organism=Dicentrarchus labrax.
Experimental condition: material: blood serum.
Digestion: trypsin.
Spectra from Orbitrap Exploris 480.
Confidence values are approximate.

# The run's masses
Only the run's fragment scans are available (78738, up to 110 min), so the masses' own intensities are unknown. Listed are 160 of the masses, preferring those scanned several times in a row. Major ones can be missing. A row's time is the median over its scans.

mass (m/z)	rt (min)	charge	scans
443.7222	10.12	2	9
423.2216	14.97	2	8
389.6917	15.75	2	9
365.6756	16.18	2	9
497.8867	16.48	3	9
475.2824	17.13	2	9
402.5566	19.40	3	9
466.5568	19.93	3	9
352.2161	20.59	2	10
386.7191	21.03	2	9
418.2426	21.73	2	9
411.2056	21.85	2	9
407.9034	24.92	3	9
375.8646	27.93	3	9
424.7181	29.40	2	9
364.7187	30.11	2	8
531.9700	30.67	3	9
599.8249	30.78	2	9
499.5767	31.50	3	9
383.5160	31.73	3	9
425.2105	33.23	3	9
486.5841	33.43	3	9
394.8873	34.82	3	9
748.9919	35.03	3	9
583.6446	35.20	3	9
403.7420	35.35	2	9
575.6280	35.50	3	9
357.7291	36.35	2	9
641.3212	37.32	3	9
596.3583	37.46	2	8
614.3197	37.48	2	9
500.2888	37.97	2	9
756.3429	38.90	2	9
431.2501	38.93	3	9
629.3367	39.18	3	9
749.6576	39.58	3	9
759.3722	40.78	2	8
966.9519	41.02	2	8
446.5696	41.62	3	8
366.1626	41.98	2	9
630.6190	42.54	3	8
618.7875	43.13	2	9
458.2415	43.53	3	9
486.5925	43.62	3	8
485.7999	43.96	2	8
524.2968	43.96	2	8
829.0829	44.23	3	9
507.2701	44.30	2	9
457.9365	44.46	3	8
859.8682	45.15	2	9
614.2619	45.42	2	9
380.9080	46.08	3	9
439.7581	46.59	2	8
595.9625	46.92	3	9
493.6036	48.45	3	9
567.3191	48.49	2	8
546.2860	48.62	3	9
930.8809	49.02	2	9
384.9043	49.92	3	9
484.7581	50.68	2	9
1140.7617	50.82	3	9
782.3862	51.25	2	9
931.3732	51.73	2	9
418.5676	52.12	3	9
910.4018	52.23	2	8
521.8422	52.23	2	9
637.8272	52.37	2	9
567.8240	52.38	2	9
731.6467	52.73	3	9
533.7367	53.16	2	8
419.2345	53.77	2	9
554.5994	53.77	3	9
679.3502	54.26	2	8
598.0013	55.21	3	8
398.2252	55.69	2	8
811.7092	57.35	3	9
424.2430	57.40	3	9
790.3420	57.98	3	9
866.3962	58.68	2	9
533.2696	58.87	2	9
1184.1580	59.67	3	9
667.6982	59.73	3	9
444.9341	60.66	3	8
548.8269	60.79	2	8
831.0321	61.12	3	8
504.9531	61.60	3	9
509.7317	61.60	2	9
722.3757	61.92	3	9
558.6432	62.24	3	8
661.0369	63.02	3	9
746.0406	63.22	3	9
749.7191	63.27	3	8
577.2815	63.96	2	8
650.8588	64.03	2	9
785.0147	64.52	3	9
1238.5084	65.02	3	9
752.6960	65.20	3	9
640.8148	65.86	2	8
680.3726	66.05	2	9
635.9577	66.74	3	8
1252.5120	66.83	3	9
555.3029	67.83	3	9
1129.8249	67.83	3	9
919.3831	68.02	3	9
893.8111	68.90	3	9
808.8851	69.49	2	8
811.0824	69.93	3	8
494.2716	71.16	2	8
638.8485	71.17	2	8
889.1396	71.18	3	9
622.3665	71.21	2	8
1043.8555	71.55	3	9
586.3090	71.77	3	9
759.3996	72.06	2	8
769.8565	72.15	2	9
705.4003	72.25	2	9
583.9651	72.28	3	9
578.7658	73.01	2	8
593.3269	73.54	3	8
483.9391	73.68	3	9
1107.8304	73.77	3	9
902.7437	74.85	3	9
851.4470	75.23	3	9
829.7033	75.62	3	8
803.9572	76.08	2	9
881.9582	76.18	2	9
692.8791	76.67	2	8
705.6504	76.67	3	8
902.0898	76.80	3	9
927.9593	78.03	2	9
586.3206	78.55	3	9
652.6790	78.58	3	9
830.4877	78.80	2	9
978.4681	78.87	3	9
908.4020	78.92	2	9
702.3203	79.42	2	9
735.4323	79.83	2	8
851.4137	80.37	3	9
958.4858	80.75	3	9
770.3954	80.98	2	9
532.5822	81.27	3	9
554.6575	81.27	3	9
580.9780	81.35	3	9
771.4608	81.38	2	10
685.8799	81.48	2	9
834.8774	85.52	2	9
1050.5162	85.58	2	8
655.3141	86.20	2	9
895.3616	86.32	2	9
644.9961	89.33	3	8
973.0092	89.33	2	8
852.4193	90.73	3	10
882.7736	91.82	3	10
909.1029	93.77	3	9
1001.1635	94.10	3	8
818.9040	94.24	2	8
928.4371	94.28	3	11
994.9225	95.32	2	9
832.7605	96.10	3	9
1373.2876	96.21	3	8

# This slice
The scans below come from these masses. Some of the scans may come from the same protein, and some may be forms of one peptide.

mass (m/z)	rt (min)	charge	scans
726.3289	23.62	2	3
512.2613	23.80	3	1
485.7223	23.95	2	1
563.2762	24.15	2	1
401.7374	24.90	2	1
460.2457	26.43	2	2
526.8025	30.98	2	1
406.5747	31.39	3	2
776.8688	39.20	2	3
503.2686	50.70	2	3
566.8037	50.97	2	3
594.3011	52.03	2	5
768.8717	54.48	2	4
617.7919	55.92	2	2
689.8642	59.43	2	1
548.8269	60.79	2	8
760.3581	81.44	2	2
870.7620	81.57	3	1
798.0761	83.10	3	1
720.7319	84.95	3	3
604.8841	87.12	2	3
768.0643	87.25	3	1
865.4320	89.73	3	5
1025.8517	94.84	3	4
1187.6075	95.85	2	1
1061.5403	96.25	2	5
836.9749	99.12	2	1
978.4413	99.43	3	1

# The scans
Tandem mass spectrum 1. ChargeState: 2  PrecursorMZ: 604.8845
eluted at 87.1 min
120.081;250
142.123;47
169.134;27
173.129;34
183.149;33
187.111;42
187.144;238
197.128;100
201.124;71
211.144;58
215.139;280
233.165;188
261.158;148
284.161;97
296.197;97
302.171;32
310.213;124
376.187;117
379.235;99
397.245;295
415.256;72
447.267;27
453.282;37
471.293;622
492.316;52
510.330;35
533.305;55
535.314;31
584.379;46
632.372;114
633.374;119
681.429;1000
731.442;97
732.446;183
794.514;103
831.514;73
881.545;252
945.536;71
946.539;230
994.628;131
Matches: {"LTISIPLPLGGK": "confident, 99%"}
Peak assignments: 261.158: y3 +GGK, 471.293: y5 +PL, 584.379: y6 +L, 681.429: y7 +P, 794.514: y8 +I, 881.545: y9 +S, 994.628: y10 +I, 215.139: b2 +LT, 415.256: b4 +IS, 187.111: y2-NH3, 197.128: b2-H2O, 310.213: b3-H2O, 397.245: b4-H2O, 510.330: b5-H2O, 187.144: a2, 173.129: internal IS-CO, 183.149: internal IP-CO, 201.124: internal IS, 211.144: internal IP, 284.161: internal TIS-H2O, 302.171: internal TIS
Another precursor seems to contribute: FLDVVVSALSR/2 at m/z 603.35, with 376.187: b3, 533.305: y5, 632.372: y6, 731.442: y7, 945.536: y9

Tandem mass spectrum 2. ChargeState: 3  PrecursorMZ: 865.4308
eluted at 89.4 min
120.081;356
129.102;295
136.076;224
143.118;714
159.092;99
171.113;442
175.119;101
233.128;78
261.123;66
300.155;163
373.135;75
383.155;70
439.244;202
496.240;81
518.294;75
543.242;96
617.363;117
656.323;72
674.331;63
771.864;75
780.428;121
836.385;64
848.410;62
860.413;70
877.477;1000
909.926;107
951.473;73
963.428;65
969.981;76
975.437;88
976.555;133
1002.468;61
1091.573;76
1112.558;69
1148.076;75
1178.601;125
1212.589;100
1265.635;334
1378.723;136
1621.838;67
Matches: {"AVEAGDIWMDKISSDVPYVETLR": "confident, 99%"}
Peak assignments: 175.119: y1 +R, 518.294: y4 +ETL, 617.363: y5 +V, 780.428: y6 +Y, 877.477: y7 +P, 439.244: y7^2+, 976.555: y8 +V, 1091.573: y9 +D, 1178.601: y10 +S, 1265.635: y11 +S, 1378.723: y12 +I, 1621.838: y14 +DK, 969.981: y16^2+ +WM, 1112.558: y19^2+ +GDI, 1148.076: y20^2+ +A, 1212.589: y21^2+ +E, 171.113: b2 +AV, 300.155: b3 +E, 543.242: b6 +AGD, 656.323: b7 +I, 143.118: a2, 233.128: internal PY-CO, 261.123: internal PY, 373.135: internal EAGD, 136.076: Imm-Y, 159.092: Imm-W

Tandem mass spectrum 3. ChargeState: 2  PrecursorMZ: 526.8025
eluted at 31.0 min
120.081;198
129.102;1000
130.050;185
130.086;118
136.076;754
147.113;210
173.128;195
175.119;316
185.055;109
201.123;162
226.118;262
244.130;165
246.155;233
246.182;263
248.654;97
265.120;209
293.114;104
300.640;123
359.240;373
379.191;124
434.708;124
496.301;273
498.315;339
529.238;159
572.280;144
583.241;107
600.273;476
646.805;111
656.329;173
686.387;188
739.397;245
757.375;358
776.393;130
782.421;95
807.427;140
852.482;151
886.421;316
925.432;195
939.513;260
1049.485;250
Matches: {"ISLSYKDVK": "confident, 99%"}
Peak assignments: 147.113: y1 +K, 246.182: y2 +V, 739.397: y6, 852.482: y7 +L, 939.513: y8 +S, 201.123: b2 +IS, 807.427: b7, 129.102: y1-H2O, 130.086: y1-NH3, 173.128: a2, 136.076: Imm-Y

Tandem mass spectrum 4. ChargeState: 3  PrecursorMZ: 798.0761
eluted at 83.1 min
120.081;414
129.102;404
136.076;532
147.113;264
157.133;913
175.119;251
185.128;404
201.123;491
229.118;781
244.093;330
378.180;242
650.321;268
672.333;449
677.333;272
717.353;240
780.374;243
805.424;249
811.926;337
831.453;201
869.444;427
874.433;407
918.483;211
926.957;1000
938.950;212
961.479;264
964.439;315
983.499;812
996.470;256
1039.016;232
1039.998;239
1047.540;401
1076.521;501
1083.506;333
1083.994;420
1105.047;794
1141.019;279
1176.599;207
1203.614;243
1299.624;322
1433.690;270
Matches: {"NRNVFTTQIEIPDFDVEAGVK": "possible, 60%", "other": "possible, 40%"}
Peak assignments: 147.113: y1 +K, 1076.521: y10, 961.479: b8, 1203.614: b10 +IE, 129.102: y1-H2O, 120.081: Imm-F
Another precursor seems to contribute: IDSSDESNIEQEEIKAEVC(cam)AK/3 at m/z 798.70, with 229.118: b2, 378.180: y3, 677.333: y6, 805.424: y7, 1176.599: y10, 1433.690: y12

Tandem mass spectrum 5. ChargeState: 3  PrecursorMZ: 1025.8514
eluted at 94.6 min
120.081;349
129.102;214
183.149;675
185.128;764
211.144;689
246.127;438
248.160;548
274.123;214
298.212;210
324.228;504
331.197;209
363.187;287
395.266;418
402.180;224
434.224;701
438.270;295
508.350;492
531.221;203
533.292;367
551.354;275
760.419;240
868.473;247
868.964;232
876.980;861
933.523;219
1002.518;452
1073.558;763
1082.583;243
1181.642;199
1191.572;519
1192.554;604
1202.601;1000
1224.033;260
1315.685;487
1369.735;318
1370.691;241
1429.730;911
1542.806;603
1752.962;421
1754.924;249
Matches: {"SSEELRIPAVVSTPSISMPQLDMEFPSK": "possible, 60%", "other": "possible, 40%"}
Peak assignments: 331.197: y3 +PSK, 1191.572: y10, 1082.583: b10, 1181.642: b11 +V, 1369.735: b13 +ST, 129.102: y1-H2O, 868.964: b17-NH3^2+, 120.081: Imm-F

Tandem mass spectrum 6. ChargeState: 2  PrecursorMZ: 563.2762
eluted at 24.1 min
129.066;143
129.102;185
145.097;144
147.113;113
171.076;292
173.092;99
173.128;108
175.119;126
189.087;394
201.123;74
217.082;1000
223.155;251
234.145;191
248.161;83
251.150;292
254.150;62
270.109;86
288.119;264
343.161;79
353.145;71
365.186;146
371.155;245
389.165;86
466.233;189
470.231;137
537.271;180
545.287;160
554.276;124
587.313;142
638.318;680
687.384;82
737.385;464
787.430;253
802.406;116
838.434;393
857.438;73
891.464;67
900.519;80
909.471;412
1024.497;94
Matches: {"TDATVTATMSK": "confident, 99%"}
Peak assignments: 147.113: y1 +K, 234.145: y2 +S, 365.186: y3 +M, 466.233: y4 +T, 537.271: y5 +A, 638.318: y6 +T, 737.385: y7 +V, 838.434: y8 +T, 909.471: y9 +A, 1024.497: y10 +D, 217.082: b2 +TD, 288.119: b3 +A, 389.165: b4 +T, 129.102: y1-H2O, 891.464: y9-H2O, 270.109: b3-H2O, 371.155: b4-H2O, 189.087: a2, 554.276: p-H2O^2+, 145.097: internal AT-CO, 173.092: internal AT, 173.128: internal TV-CO, 201.123: internal TV

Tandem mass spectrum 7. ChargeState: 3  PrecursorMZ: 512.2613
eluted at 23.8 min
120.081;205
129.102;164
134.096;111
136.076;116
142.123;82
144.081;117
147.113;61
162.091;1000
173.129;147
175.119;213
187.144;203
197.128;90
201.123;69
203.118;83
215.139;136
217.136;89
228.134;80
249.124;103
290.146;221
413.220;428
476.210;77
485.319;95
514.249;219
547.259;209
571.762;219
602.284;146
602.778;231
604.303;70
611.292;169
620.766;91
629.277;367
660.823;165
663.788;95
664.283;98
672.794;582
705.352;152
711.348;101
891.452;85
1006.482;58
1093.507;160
Matches: {"LTVQSDSVTKADDR": "confident, 99%"}
Peak assignments: 175.119: y1 +R, 290.146: y2 +D, 476.210: y4 +AD, 604.303: y5 +K, 705.352: y6 +T, 891.452: y8 +SV, 1006.482: y9 +D, 1093.507: y10 +S, 547.259: y10^2+, 611.292: y11^2+ +Q, 660.823: y12^2+ +V, 711.348: y13^2+ +T, 215.139: b2 +LT, 602.284: y11-H2O^2+, 602.778: y11-NH3^2+, 197.128: b2-H2O, 187.144: a2

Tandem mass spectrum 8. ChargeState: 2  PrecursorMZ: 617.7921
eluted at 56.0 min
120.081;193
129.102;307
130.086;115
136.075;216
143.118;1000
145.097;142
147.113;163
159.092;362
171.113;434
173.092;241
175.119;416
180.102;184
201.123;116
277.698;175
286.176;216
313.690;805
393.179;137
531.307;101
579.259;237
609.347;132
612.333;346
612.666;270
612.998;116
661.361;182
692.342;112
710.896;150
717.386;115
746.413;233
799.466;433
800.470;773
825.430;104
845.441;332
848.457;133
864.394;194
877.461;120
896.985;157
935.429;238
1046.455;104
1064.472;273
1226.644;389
Matches: {"AVEAGDIWMDK": "confident, 99%"}
Peak assignments: 147.113: y1 +K, 393.179: y3 +MD, 579.259: y4 +W, 692.342: y5 +I, 864.394: y7 +GD, 935.429: y8 +A, 1064.472: y9 +E, 171.113: b2 +AV, 129.102: y1-H2O, 130.086: y1-NH3, 1046.455: y9-H2O, 143.118: a2, 159.092: Imm-W
Another precursor seems to contribute: RVVRDPNGIGAWVAWR/3 at m/z 618.01, with 175.119: y1, 531.307: y4, 717.386: y5, 845.441: y7, 1226.644: y11

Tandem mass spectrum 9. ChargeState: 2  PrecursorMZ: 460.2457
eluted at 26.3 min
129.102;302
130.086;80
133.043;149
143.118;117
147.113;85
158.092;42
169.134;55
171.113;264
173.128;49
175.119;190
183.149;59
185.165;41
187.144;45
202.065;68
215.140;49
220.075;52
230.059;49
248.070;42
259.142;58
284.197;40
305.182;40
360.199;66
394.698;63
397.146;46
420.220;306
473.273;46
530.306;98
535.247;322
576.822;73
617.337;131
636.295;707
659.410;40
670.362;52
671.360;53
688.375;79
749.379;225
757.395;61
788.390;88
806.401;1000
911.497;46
Matches: {"IGLTDSSAR": "confident, 99%"}
Peak assignments: 175.119: y1 +R, 420.220: y4 +SSA, 535.247: y5 +D, 636.295: y6 +T, 749.379: y7 +L, 806.401: y8 +G, 171.113: b2 +IG, 284.197: b3 +L, 158.092: y1-NH3, 788.390: y8-H2O, 394.698: y8-H2O^2+, 143.118: a2, 187.144: internal LT-CO, 215.140: internal LT

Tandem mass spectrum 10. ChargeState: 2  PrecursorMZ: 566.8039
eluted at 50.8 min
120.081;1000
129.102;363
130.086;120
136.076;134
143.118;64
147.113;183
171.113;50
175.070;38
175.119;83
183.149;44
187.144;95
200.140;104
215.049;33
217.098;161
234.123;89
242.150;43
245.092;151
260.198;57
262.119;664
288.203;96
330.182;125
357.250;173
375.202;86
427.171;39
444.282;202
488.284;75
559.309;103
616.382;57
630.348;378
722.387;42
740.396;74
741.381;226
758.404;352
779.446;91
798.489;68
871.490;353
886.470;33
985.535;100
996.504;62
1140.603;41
Matches: {"FNIQADSPIK": "confident, 99%"}
Peak assignments: 147.113: y1 +K, 260.198: y2 +I, 357.250: y3 +P, 444.282: y4 +S, 559.309: y5 +D, 630.348: y6 +A, 758.404: y7 +Q, 871.490: y8 +I, 985.535: y9 +N, 262.119: b2 +FN, 375.202: b3 +I, 129.102: y1-H2O, 130.086: y1-NH3, 740.396: y7-H2O, 741.381: y7-NH3, 245.092: b2-NH3, 234.123: a2, 242.150: internal IQ, 120.081: Imm-F

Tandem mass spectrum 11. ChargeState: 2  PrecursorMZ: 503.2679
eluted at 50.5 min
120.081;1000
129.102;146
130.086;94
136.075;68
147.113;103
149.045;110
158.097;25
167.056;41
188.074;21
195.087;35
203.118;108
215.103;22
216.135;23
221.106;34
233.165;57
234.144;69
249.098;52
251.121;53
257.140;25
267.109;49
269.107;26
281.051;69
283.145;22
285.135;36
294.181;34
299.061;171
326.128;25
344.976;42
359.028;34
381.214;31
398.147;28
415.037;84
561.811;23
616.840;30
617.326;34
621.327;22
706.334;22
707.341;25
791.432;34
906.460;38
Matches: {"VDGLTMEIK": "likely, 80%", "other": "unlikely, 20%"}
Peak assignments: 147.113: y1 +K, 621.327: y5, 791.432: y7 +GL, 906.460: y8 +D, 215.103: b2 +VD, 129.102: y1-H2O, 130.086: y1-NH3

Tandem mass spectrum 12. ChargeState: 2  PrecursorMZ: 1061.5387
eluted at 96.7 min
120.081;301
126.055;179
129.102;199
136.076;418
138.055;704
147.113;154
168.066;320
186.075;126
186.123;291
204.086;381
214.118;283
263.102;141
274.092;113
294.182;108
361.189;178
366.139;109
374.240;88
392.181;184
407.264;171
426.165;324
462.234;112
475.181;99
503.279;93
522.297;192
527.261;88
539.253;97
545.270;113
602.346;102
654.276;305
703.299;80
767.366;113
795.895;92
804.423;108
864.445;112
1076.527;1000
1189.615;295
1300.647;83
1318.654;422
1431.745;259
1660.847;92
Matches: {"NVFTTQIEIPDFDVEAGVK": "confident, 99%"}
Peak assignments: 147.113: y1 +K, 374.240: y4 +AGV, 503.279: y5 +E, 602.346: y6 +V, 864.445: y8 +FD, 1076.527: y10 +PD, 1189.615: y11 +I, 1318.654: y12 +E, 1431.745: y13 +I, 1660.847: y15 +TQ, 214.118: b2 +NV, 361.189: b3 +F, 462.234: b4 +T, 804.423: b7 +TQI, 129.102: y1-H2O, 1300.647: y12-H2O, 545.270: b5-H2O, 186.123: a2, 263.102: internal DF, 475.181: internal PDFD, 120.081: Imm-F

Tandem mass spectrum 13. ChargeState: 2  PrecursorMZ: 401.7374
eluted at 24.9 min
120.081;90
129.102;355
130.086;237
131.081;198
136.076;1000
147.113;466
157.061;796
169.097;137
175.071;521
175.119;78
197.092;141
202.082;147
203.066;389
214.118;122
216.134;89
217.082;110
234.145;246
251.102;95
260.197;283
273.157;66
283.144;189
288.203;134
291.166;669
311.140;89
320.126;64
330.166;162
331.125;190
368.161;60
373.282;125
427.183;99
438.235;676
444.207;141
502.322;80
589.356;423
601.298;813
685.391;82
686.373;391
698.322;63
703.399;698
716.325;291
Matches: {"VNSEILK": "confident, 99%"}
Peak assignments: 147.113: y1 +K, 260.197: y2 +L, 373.282: y3 +I, 502.322: y4 +E, 589.356: y5 +S, 703.399: y6 +N, 214.118: b2 +VN, 129.102: y1-H2O, 130.086: y1-NH3, 685.391: y6-H2O, 686.373: y6-NH3, 197.092: b2-NH3, 283.144: b3-H2O, 273.157: a3, 330.166: internal SEI, 331.125: internal NSE, 444.207: internal NSEI
Another precursor seems to contribute: SDYFGSK/2 at m/z 402.18, with 203.066: b2, 234.145: y2, 291.166: y3, 438.235: y4, 601.298: y5, 716.325: y6

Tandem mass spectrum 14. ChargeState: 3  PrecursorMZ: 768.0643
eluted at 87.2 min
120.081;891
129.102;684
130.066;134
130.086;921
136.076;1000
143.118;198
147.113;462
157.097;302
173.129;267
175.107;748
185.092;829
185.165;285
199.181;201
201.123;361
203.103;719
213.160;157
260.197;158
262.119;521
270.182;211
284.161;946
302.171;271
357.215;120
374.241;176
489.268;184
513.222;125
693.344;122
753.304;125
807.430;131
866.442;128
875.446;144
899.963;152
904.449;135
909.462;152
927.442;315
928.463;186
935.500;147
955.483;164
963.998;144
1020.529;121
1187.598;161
Matches: {"FNIQADSPIKFLSFSTEGATK with an M+1 precursor": "probable, 90%"}
Peak assignments: 147.113: y1 +K, 693.344: y7, 927.442: y9 +SF, 1187.598: y11 +FL, 899.963: y17^2+, 963.998: y18^2+ +Q, 1020.529: y19^2+ +I, 262.119: b2 +FN, 129.102: y1-H2O, 130.086: y1-NH3, 302.171: y3-NH3, 955.483: y18-NH3^2+, 120.081: Imm-F

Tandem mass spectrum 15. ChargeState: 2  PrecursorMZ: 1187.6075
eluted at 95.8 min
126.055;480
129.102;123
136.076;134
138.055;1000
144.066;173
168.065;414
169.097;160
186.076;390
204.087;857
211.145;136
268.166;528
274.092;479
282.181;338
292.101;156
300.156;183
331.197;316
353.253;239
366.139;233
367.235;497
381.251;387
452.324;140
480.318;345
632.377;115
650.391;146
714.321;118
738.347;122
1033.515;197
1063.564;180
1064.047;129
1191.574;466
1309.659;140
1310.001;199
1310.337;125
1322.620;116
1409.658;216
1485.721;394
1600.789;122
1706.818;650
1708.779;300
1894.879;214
Matches: {"IPAVVSTPSISMPQLDMEFPSK": "probable, 90%"}
Peak assignments: 331.197: y3 +PSK, 738.347: y6 +MEF, 1191.574: y10, 1322.620: y11 +M, 1409.658: y12 +S, 1706.818: y15 +PSI, 1894.879: y17 +ST, 211.145: b2 +IP, 282.181: b3 +A, 381.251: b4 +V, 480.318: b5 +V, 129.102: y1-H2O, 650.391: b7-H2O, 353.253: a4, 452.324: a5, 268.166: internal PAV, 367.235: internal PAVV

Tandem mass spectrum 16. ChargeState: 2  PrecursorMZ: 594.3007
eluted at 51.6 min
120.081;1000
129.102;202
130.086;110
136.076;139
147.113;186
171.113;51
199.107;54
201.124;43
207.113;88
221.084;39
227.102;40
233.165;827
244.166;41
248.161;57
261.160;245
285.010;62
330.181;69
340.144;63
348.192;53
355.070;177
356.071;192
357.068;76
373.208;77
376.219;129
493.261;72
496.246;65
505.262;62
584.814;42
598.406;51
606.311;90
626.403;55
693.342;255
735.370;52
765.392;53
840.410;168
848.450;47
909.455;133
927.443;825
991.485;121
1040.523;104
Matches: {"FLSFSTEGATK": "confident, 99%"}
Peak assignments: 147.113: y1 +K, 248.161: y2 +T, 376.219: y4 +GA, 505.262: y5 +E, 606.311: y6 +T, 693.342: y7 +S, 840.410: y8 +F, 927.443: y9 +S, 1040.523: y10 +L, 261.160: b2 +FL, 348.192: b3 +S, 129.102: y1-H2O, 130.086: y1-NH3, 330.181: b3-H2O, 233.165: a2, 201.124: internal LS, 120.081: Imm-F

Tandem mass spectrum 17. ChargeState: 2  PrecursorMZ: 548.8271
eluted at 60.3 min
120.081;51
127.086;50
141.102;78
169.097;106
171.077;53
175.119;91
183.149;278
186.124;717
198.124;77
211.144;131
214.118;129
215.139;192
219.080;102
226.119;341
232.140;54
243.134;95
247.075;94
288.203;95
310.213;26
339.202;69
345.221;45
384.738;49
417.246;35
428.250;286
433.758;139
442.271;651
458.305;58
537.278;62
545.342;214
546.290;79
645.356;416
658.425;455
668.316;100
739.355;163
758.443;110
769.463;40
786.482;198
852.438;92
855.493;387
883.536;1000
Matches: {"NVPQLSLIGR": "confident, 99%"}
Peak assignments: 175.119: y1 +R, 232.140: y2 +G, 345.221: y3 +I, 458.305: y4 +L, 545.342: y5 +S, 658.425: y6 +L, 786.482: y7 +Q, 883.536: y8 +P, 442.271: y8^2+, 214.118: b2 +NV, 769.463: y7-NH3, 384.738: y7-H2O^2+, 433.758: y8-NH3^2+, 186.124: a2, 198.124: internal PQ-CO, 226.119: internal PQ, 339.202: internal PQL
Another precursor seems to contribute: LEPIVEELR/2 at m/z 549.31, with 243.134: b2, 288.203: y2, 417.246: y3, 546.290: y4, 645.356: y5, 758.443: y6, 855.493: y7

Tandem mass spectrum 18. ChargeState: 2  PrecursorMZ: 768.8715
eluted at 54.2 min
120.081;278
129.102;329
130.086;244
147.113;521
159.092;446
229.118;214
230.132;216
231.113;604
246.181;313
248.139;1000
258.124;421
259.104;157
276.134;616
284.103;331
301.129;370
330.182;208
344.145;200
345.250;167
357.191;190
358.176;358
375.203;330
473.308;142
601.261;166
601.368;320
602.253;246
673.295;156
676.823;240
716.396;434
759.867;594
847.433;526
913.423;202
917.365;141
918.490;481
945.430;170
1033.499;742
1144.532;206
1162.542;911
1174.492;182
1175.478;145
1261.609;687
Matches: {"QFVEDAMDQQVVK": "confident, 99%"}
Peak assignments: 147.113: y1 +K, 246.181: y2 +V, 345.250: y3 +V, 473.308: y4 +Q, 601.368: y5 +Q, 716.396: y6 +D, 847.433: y7 +M, 1033.499: y9 +DA, 1162.542: y10 +E, 1261.609: y11 +V, 276.134: b2 +QF, 375.203: b3 +V, 129.102: y1-H2O, 130.086: y1-NH3, 1144.532: y10-H2O, 258.124: b2-H2O, 259.104: b2-NH3, 357.191: b3-H2O, 358.176: b3-NH3, 601.261: b5-H2O, 1174.492: b10-H2O, 1175.478: b10-NH3, 248.139: a2, 759.867: p-H2O^2+, 229.118: internal VE, 344.145: internal VED, 120.081: Imm-F

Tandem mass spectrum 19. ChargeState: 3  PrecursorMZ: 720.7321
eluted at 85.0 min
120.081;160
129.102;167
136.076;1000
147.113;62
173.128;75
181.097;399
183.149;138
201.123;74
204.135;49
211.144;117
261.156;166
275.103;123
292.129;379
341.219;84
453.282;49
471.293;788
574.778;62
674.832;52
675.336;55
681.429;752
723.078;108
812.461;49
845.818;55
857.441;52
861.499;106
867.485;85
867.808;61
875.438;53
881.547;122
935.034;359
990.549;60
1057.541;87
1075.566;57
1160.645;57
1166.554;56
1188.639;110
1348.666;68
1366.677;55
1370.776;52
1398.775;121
Against scan 1, this peptide measures about 951.42 Da heavier. The peaks in common include scan 1's y3, y5, y7 and y9. Moved by the same mass: that scan's b2 to 1166.554 (b9 here), b4 to 1366.677 (b11 here).
Matches: {"YQFNQDRLTISIPLPLGGK": "confident, 99%"}
Peak assignments: 147.113: y1 +K, 204.135: y2 +G, 261.156: y3 +G, 471.293: y5 +PL, 681.429: y7 +PL, 341.219: y7^2+, 881.547: y9 +SI, 861.499: y16^2+, 935.034: y17^2+ +F, 292.129: b2 +YQ, 1166.554: b9, 1366.677: b11 +IS, 129.102: y1-H2O, 990.549: y18-NH3^2+, 275.103: b2-NH3, 574.778: b9-H2O^2+, 1348.666: b11-H2O, 674.832: b11-H2O^2+, 173.128: internal IS-CO, 183.149: internal IP-CO, 201.123: internal IS, 211.144: internal IP, 120.081: Imm-F, 136.076: Imm-Y, 675.336: b11-H2O^2+ 13C

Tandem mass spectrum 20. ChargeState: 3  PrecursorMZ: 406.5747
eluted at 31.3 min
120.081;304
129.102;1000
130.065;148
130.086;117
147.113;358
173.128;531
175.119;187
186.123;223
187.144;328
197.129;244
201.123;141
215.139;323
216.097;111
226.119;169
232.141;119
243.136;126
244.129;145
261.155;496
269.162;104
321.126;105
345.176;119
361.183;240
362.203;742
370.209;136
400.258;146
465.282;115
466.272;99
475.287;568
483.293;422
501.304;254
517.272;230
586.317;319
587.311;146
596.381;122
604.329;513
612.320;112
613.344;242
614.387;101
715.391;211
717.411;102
Matches: {"GKTITLEITNK": "confident, 99%"}
Peak assignments: 147.113: y1 +K, 261.155: y2 +N, 362.203: y3 +T, 475.287: y4 +I, 604.329: y5 +E, 717.411: y6 +L, 466.272: y8^2+ +IT, 186.123: b2 +GK, 400.258: b4 +TI, 501.304: b5 +T, 614.387: b6 +L, 129.102: y1-H2O, 130.086: y1-NH3, 244.129: y2-NH3, 345.176: y3-NH3, 586.317: y5-H2O, 269.162: b3-H2O, 483.293: b5-H2O, 596.381: b6-H2O, 187.144: internal TI-CO, 197.129: internal TI-H2O, 215.139: internal TI, 216.097: internal TN

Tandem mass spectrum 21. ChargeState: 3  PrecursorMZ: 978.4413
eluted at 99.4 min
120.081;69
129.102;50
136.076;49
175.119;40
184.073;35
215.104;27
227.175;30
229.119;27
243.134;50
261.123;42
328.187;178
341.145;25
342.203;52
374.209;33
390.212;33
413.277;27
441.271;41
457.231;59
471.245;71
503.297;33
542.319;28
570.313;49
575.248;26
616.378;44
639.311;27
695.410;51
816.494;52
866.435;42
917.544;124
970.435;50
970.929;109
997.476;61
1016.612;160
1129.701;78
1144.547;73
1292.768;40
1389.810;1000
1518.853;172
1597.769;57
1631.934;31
Matches: {"MTNVEMPSMPSMPENLFMNLESTFR": "probable, 90%"}
Peak assignments: 175.119: y1 +R, 639.311: y5, 866.435: y7 +NL, 997.476: y8 +M, 1144.547: y9 +F, 1597.769: y13, 575.248: b5, 120.081: Imm-F

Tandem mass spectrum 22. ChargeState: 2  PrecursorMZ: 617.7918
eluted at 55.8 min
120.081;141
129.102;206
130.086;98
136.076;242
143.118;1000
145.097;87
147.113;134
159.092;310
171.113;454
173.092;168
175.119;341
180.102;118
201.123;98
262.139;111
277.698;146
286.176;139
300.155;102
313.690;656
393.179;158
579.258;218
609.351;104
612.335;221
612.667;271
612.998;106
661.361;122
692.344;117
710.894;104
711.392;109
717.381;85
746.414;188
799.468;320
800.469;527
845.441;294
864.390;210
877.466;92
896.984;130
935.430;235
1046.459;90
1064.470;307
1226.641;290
The same precursor as scan 8 and at about the same time. The peaks in common include that scan's b2, y1, y3, y4, y5, y7, y8 and y9.
Matches: {"AVEAGDIWMDK": "confident, 99%"}
Peak assignments: 147.113: y1 +K, 262.139: y2 +D, 393.179: y3 +M, 579.258: y4 +W, 692.344: y5 +I, 864.390: y7 +GD, 935.430: y8 +A, 1064.470: y9 +E, 171.113: b2 +AV, 300.155: b3 +E, 129.102: y1-H2O, 130.086: y1-NH3, 1046.459: y9-H2O, 143.118: a2, 159.092: Imm-W

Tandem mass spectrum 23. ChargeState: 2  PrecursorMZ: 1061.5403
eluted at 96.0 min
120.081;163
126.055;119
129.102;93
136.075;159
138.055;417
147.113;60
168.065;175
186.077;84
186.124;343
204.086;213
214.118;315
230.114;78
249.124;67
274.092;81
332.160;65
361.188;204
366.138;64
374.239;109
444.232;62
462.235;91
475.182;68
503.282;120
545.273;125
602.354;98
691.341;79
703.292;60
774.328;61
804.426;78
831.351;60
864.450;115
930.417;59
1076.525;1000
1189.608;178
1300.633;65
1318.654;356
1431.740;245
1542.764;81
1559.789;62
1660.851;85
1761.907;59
The same precursor as scan 12. Shared peaks include that scan's y5, y6, y8, y10, y11, y12, y13 and y15.
Matches: {"NVFTTQIEIPDFDVEAGVK": "confident, 99%"}
Peak assignments: 147.113: y1 +K, 374.239: y4 +AGV, 503.282: y5 +E, 602.354: y6 +V, 864.450: y8 +FD, 1076.525: y10 +PD, 1189.608: y11 +I, 1318.654: y12 +E, 1431.740: y13 +I, 1559.789: y14 +Q, 1660.851: y15 +T, 214.118: b2 +NV, 361.188: b3 +F, 462.235: b4 +T, 691.341: b6 +TQ, 804.426: b7 +I, 129.102: y1-H2O, 1300.633: y12-H2O, 1542.764: y14-NH3, 545.273: b5-H2O, 186.124: a2, 230.114: internal TQ, 249.124: internal FT, 475.182: internal PDFD, 703.292: internal PDFDVE, 120.081: Imm-F

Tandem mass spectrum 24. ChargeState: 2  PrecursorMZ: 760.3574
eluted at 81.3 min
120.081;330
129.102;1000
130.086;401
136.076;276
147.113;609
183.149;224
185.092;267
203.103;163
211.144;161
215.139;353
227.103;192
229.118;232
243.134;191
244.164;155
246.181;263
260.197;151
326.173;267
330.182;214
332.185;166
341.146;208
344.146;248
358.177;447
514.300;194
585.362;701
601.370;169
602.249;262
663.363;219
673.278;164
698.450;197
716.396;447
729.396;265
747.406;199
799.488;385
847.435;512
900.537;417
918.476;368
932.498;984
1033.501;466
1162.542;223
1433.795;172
Compared with scan 18, this peptide measures about 17.03 Da lighter. Recurring here: that scan's y1, y2, y5, y6, y7, y9 and y10. Moved by the same mass: that scan's b3 to 358.177.
Matches: {"(pyro)-QFVEDAMDQQVVK": "confident, 99%"}
Peak assignments: 147.113: y1 +K, 246.181: y2 +V, 601.370: y5 +QQV, 716.396: y6 +D, 847.435: y7 +M, 918.476: y8 +A, 1033.501: y9 +D, 1162.542: y10 +E, 358.177: b3 +(pyro)-QFV, 602.249: b5 +ED, 673.278: b6 +A, 129.102: y1-H2O, 130.086: y1-NH3, 341.146: b3-NH3, 330.182: a3, 344.146: internal VED, 120.081: Imm-F
Another precursor seems to contribute: ETQFKLPGSEEMTTLPEVLK/3 at m/z 759.73, with 260.197: y2, 585.362: y5, 698.450: y6, 747.406: b6, 799.488: y7, 900.537: y8

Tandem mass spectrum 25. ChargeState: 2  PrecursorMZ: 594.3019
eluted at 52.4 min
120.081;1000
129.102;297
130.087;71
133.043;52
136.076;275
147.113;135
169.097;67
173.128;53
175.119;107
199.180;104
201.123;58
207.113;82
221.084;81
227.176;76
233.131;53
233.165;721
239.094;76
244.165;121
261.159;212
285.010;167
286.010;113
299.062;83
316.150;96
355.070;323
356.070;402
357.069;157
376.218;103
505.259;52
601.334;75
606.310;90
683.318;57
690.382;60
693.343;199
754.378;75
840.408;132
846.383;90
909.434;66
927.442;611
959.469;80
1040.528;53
The same precursor as scan 16. Shared peaks include that scan's y1, y4, y5, y6, y7, y8, y9 and y10.
Matches: {"FLSFSTEGATK": "confident, 99%"}
Peak assignments: 147.113: y1 +K, 376.218: y4 +GAT, 505.259: y5 +E, 606.310: y6 +T, 693.343: y7 +S, 840.408: y8 +F, 927.442: y9 +S, 1040.528: y10 +L, 261.159: b2 +FL, 129.102: y1-H2O, 130.087: y1-NH3, 909.434: y9-H2O, 233.165: a2, 173.128: internal LS-CO, 201.123: internal LS, 120.081: Imm-F

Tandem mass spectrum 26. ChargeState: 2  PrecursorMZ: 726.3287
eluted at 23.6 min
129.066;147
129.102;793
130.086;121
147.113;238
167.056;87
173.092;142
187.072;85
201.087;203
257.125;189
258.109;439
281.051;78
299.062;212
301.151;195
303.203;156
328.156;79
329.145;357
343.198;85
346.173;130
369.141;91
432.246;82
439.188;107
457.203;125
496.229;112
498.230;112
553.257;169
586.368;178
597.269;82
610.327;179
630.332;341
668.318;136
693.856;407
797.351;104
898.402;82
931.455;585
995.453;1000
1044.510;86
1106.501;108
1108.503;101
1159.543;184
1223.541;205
Matches: {"AEGAQPTEATAMM(ox)K": "possible, 50%", "AEGAQPTEATAM(ox)MK": "possible, 50%"}
Peak assignments for the first candidate: 147.113: y1 +K, 496.229: y4 +AMM(ox), 597.269: y5 +T, 668.318: y6 +A, 797.351: y7 +E, 898.402: y8 +T, 995.453: y9 +P, 498.230: y9^2+, 201.087: b2 +AE, 258.109: b3 +G, 329.145: b4 +A, 457.203: b5 +Q, 129.102: y1-H2O, 130.086: y1-NH3, 931.455: y9-CH4SO, 553.257: y10-H2O^2+, 439.188: b5-H2O, 173.092: a2, 301.151: a4, 129.066: internal GA, 187.072: internal EG, 257.125: internal GAQ
Another precursor seems to contribute: KVDAAM(ox)C(cam)NIEGVK/2 at m/z 725.85, with 303.203: y3, 343.198: b3, 432.246: y4, 1223.541: y11

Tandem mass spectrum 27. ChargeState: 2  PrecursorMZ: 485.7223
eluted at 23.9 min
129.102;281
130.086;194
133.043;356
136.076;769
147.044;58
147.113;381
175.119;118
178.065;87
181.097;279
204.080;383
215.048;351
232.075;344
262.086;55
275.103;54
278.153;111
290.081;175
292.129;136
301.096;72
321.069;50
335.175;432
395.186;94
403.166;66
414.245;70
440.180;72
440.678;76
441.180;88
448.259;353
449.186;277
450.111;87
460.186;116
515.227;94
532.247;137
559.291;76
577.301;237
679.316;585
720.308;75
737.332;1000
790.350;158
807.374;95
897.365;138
Matches: {"YQFNQDR": "confident, 98%"}
Peak assignments: 175.119: y1 +R, 532.247: y4 +NQD, 679.316: y5 +F, 807.374: y6 +Q, 292.129: b2 +YQ, 790.350: y6-NH3, 395.186: y6-H2O^2+, 275.103: b2-NH3, 136.076: Imm-Y
Another precursor seems to contribute: AC(cam)C(cam)ELGMK/2 at m/z 484.70, with 147.113: y1, 232.075: b2, 278.153: y2, 335.175: y3, 448.259: y4, 577.301: y5, 737.332: y6, 897.365: y7

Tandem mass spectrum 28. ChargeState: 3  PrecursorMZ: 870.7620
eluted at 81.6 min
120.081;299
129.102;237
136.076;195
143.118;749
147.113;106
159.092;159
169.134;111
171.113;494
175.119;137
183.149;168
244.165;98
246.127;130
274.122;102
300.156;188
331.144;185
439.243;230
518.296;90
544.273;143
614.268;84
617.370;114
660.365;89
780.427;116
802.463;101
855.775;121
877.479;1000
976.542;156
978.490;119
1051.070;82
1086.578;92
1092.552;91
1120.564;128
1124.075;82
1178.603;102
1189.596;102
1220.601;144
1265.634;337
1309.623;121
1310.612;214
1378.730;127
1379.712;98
Against scan 2, this peptide measures about 15.99 Da heavier. The peaks in common include that scan's y5, y6, y7, y7^2+, y8, y10, y11 and y12. Shifted by that mass, divided by the ion's charge: that scan's y19^2+ to 1120.564, y21^2+ to 1220.601.
Matches: {"AVEAGDIWM(ox)DKISSDVPYVETLR": "confident, 99%"}
Peak assignments: 175.119: y1 +R, 518.296: y4 +ETL, 617.370: y5 +V, 780.427: y6 +Y, 877.479: y7 +P, 439.243: y7^2+, 976.542: y8 +V, 1178.603: y10 +SD, 1265.634: y11 +S, 1378.730: y12 +I, 1120.564: y19^2+, 1220.601: y21^2+ +EA, 171.113: b2 +AV, 300.156: b3 +E, 143.118: a2, 136.076: Imm-Y, 159.092: Imm-W

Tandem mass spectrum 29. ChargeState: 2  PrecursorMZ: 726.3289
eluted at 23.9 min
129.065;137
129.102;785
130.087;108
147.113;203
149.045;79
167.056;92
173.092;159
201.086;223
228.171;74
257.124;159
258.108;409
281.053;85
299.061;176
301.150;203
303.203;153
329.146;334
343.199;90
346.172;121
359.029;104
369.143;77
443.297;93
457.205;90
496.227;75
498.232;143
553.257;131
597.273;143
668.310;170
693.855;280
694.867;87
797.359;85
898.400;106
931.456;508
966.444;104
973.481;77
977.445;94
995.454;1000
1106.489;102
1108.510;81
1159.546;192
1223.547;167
Matches: {"AEGAQPTEATAMM(ox)K": "possible, 50%", "AEGAQPTEATAM(ox)MK": "possible, 50%"}
Peak assignments for the first candidate: 147.113: y1 +K, 496.227: y4 +AMM(ox), 597.273: y5 +T, 668.310: y6 +A, 797.359: y7 +E, 898.400: y8 +T, 995.454: y9 +P, 498.232: y9^2+, 201.086: b2 +AE, 258.108: b3 +G, 329.146: b4 +A, 457.205: b5 +Q, 129.102: y1-H2O, 130.087: y1-NH3, 931.456: y9-CH4SO, 977.445: y9-H2O, 1106.489: y10-NH3, 553.257: y10-H2O^2+, 173.092: a2, 301.150: a4, 129.065: internal GA, 257.124: internal GAQ

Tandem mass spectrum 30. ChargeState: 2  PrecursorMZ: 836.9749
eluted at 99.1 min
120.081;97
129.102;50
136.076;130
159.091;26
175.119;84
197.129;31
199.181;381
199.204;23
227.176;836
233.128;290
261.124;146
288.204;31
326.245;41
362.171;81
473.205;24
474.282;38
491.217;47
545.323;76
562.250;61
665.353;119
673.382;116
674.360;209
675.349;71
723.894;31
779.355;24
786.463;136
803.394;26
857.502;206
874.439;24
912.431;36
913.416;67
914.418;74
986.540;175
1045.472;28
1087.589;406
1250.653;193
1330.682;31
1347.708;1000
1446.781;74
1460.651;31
Matches: {"ILVPYTEALQAWLR": "confident, 99%"}
Peak assignments: 175.119: y1 +R, 288.204: y2 +L, 474.282: y3 +W, 545.323: y4 +A, 673.382: y5 +Q, 786.463: y6 +L, 857.502: y7 +A, 986.540: y8 +E, 1087.589: y9 +T, 1250.653: y10 +Y, 1347.708: y11 +P, 674.360: y11^2+, 1446.781: y12 +V, 723.894: y12^2+, 227.176: b2 +IL, 326.245: b3 +V, 1330.682: y11-NH3, 665.353: y11-H2O^2+, 199.181: a2, 197.129: internal VP, 233.128: internal PY-CO, 261.124: internal PY, 362.171: internal PYT, 491.217: internal PYTE, 562.250: internal PYTEA, 136.076: Imm-Y, 159.091: Imm-W

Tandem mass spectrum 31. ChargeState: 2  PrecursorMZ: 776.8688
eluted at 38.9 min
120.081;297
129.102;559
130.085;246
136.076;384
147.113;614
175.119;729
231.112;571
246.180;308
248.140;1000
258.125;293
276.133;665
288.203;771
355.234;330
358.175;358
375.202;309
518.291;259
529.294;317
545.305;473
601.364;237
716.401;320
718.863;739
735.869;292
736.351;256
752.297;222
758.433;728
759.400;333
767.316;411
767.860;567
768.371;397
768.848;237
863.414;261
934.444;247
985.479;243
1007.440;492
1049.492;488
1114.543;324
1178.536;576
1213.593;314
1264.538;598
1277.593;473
Relative to scan 18, this peptide measures about 15.99 Da heavier. Shared peaks include that scan's b2, b3, y1, y2, y5 and y6. Moved by the same mass: that scan's y9 to 1049.492, y10 to 1178.536, y11 to 1277.593.
Matches: {"QFVEDAM(ox)DQQVVK": "confident, 99%"}
Peak assignments: 147.113: y1 +K, 246.180: y2 +V, 601.364: y5 +QQV, 716.401: y6 +D, 1049.492: y9 +DAM(ox), 1178.536: y10 +E, 1277.593: y11 +V, 276.133: b2 +QF, 375.202: b3 +V, 129.102: y1-H2O, 130.085: y1-NH3, 1114.543: y10-CH4SO, 258.125: b2-H2O, 358.175: b3-NH3, 248.140: a2, 767.860: p-H2O^2+, 120.081: Imm-F

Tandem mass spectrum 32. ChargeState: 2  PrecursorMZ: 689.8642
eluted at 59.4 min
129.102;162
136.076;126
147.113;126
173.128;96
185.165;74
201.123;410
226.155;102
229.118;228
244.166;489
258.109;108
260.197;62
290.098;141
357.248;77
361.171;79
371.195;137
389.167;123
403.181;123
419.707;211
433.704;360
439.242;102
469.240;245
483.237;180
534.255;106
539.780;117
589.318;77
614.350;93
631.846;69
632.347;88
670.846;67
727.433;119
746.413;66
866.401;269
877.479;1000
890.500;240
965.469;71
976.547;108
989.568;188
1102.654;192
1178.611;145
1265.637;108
Against scan 2, this peptide measures about 1215.56 Da lighter. The peaks in common include scan 2's y7, y7^2+, y8, y10 and y11.
Matches: {"ISSDVPYVETLR": "probable, 90%"}
Peak assignments: 877.479: y7, 439.242: y7^2+, 976.547: y8 +V, 1178.611: y10 +SD, 1265.637: y11 +S, 201.123: b2 +IS, 403.181: b4 +SD, 173.128: a2, 290.098: internal SSD, 389.167: internal SSDV, 136.076: Imm-Y
Another precursor seems to contribute: VEQKEDHVLVYIQELPK/3 at m/z 689.71, with 147.113: y1, 229.118: b2, 244.166: y2, 357.248: y3, 614.350: y5, 727.433: y6, 866.401: b7, 890.500: y7, 965.469: b8, 989.568: y8, 1102.654: y9

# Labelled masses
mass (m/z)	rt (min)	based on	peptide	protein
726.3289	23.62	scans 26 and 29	AEGAQPTEATAMM(ox)K (site uncertain)	pum2
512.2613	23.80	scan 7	LTVQSDSVTKADDR	pum2
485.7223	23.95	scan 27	YQFNQDR	pum2
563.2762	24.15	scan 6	TDATVTATMSK	pum2
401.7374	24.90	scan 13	VNSEILK	pum2
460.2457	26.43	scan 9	IGLTDSSAR	pum2
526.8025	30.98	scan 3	ISLSYKDVK	pum2
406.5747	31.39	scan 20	GKTITLEITNK	pum2
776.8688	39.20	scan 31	QFVEDAM(ox)DQQVVK	pum2
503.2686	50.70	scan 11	VDGLTMEIK (uncertain)	pum2, if the peptide is right
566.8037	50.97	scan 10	FNIQADSPIK	pum2
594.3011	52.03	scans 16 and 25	FLSFSTEGATK	pum2
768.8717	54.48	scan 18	QFVEDAMDQQVVK	pum2
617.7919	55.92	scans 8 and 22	AVEAGDIWMDK	pum2
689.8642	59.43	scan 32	ISSDVPYVETLR	pum2
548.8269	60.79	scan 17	NVPQLSLIGR	pum2
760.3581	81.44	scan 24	(pyro)-QFVEDAMDQQVVK	pum2
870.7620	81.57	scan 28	AVEAGDIWM(ox)DKISSDVPYVETLR	pum2
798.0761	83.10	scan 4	NRNVFTTQIEIPDFDVEAGVK (uncertain)	pum2, if the peptide is right
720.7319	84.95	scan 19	YQFNQDRLTISIPLPLGGK	pum2
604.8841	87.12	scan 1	LTISIPLPLGGK	pum2
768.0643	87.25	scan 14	FNIQADSPIKFLSFSTEGATK with an M+1 precursor	pum2
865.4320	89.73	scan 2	AVEAGDIWMDKISSDVPYVETLR	pum2
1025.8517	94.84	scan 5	SSEELRIPAVVSTPSISMPQLDMEFPSK (uncertain)	pum2, if the peptide is right
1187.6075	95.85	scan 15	IPAVVSTPSISMPQLDMEFPSK	pum2
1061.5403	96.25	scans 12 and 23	NVFTTQIEIPDFDVEAGVK	pum2
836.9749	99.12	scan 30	ILVPYTEALQAWLR	pum2
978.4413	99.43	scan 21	MTNVEMPSMPSMPENLFMNLESTFR	pum2

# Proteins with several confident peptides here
- Scans 1, 2, 3, 6, 7, 8, 9, 10, 12, 13, 14, 15, 16, 17, 18, 19, 20, 21, 22, 23, 24, 25, 26, 27, 28, 29, 30, 31 and 32: 22 peptides of Vitellogenin domain-containing protein (pum2, A0A8C4GTF6). These scans cover residues 989-1002, 1008-1056, 1078-1088, 1124-1150, 1162-1184, 1187-1230, 1237-1258, 1314-1334, 1447-1453 and 1486-1508 of its 3268 residues. Scans 4, 5 and 11 may belong here too.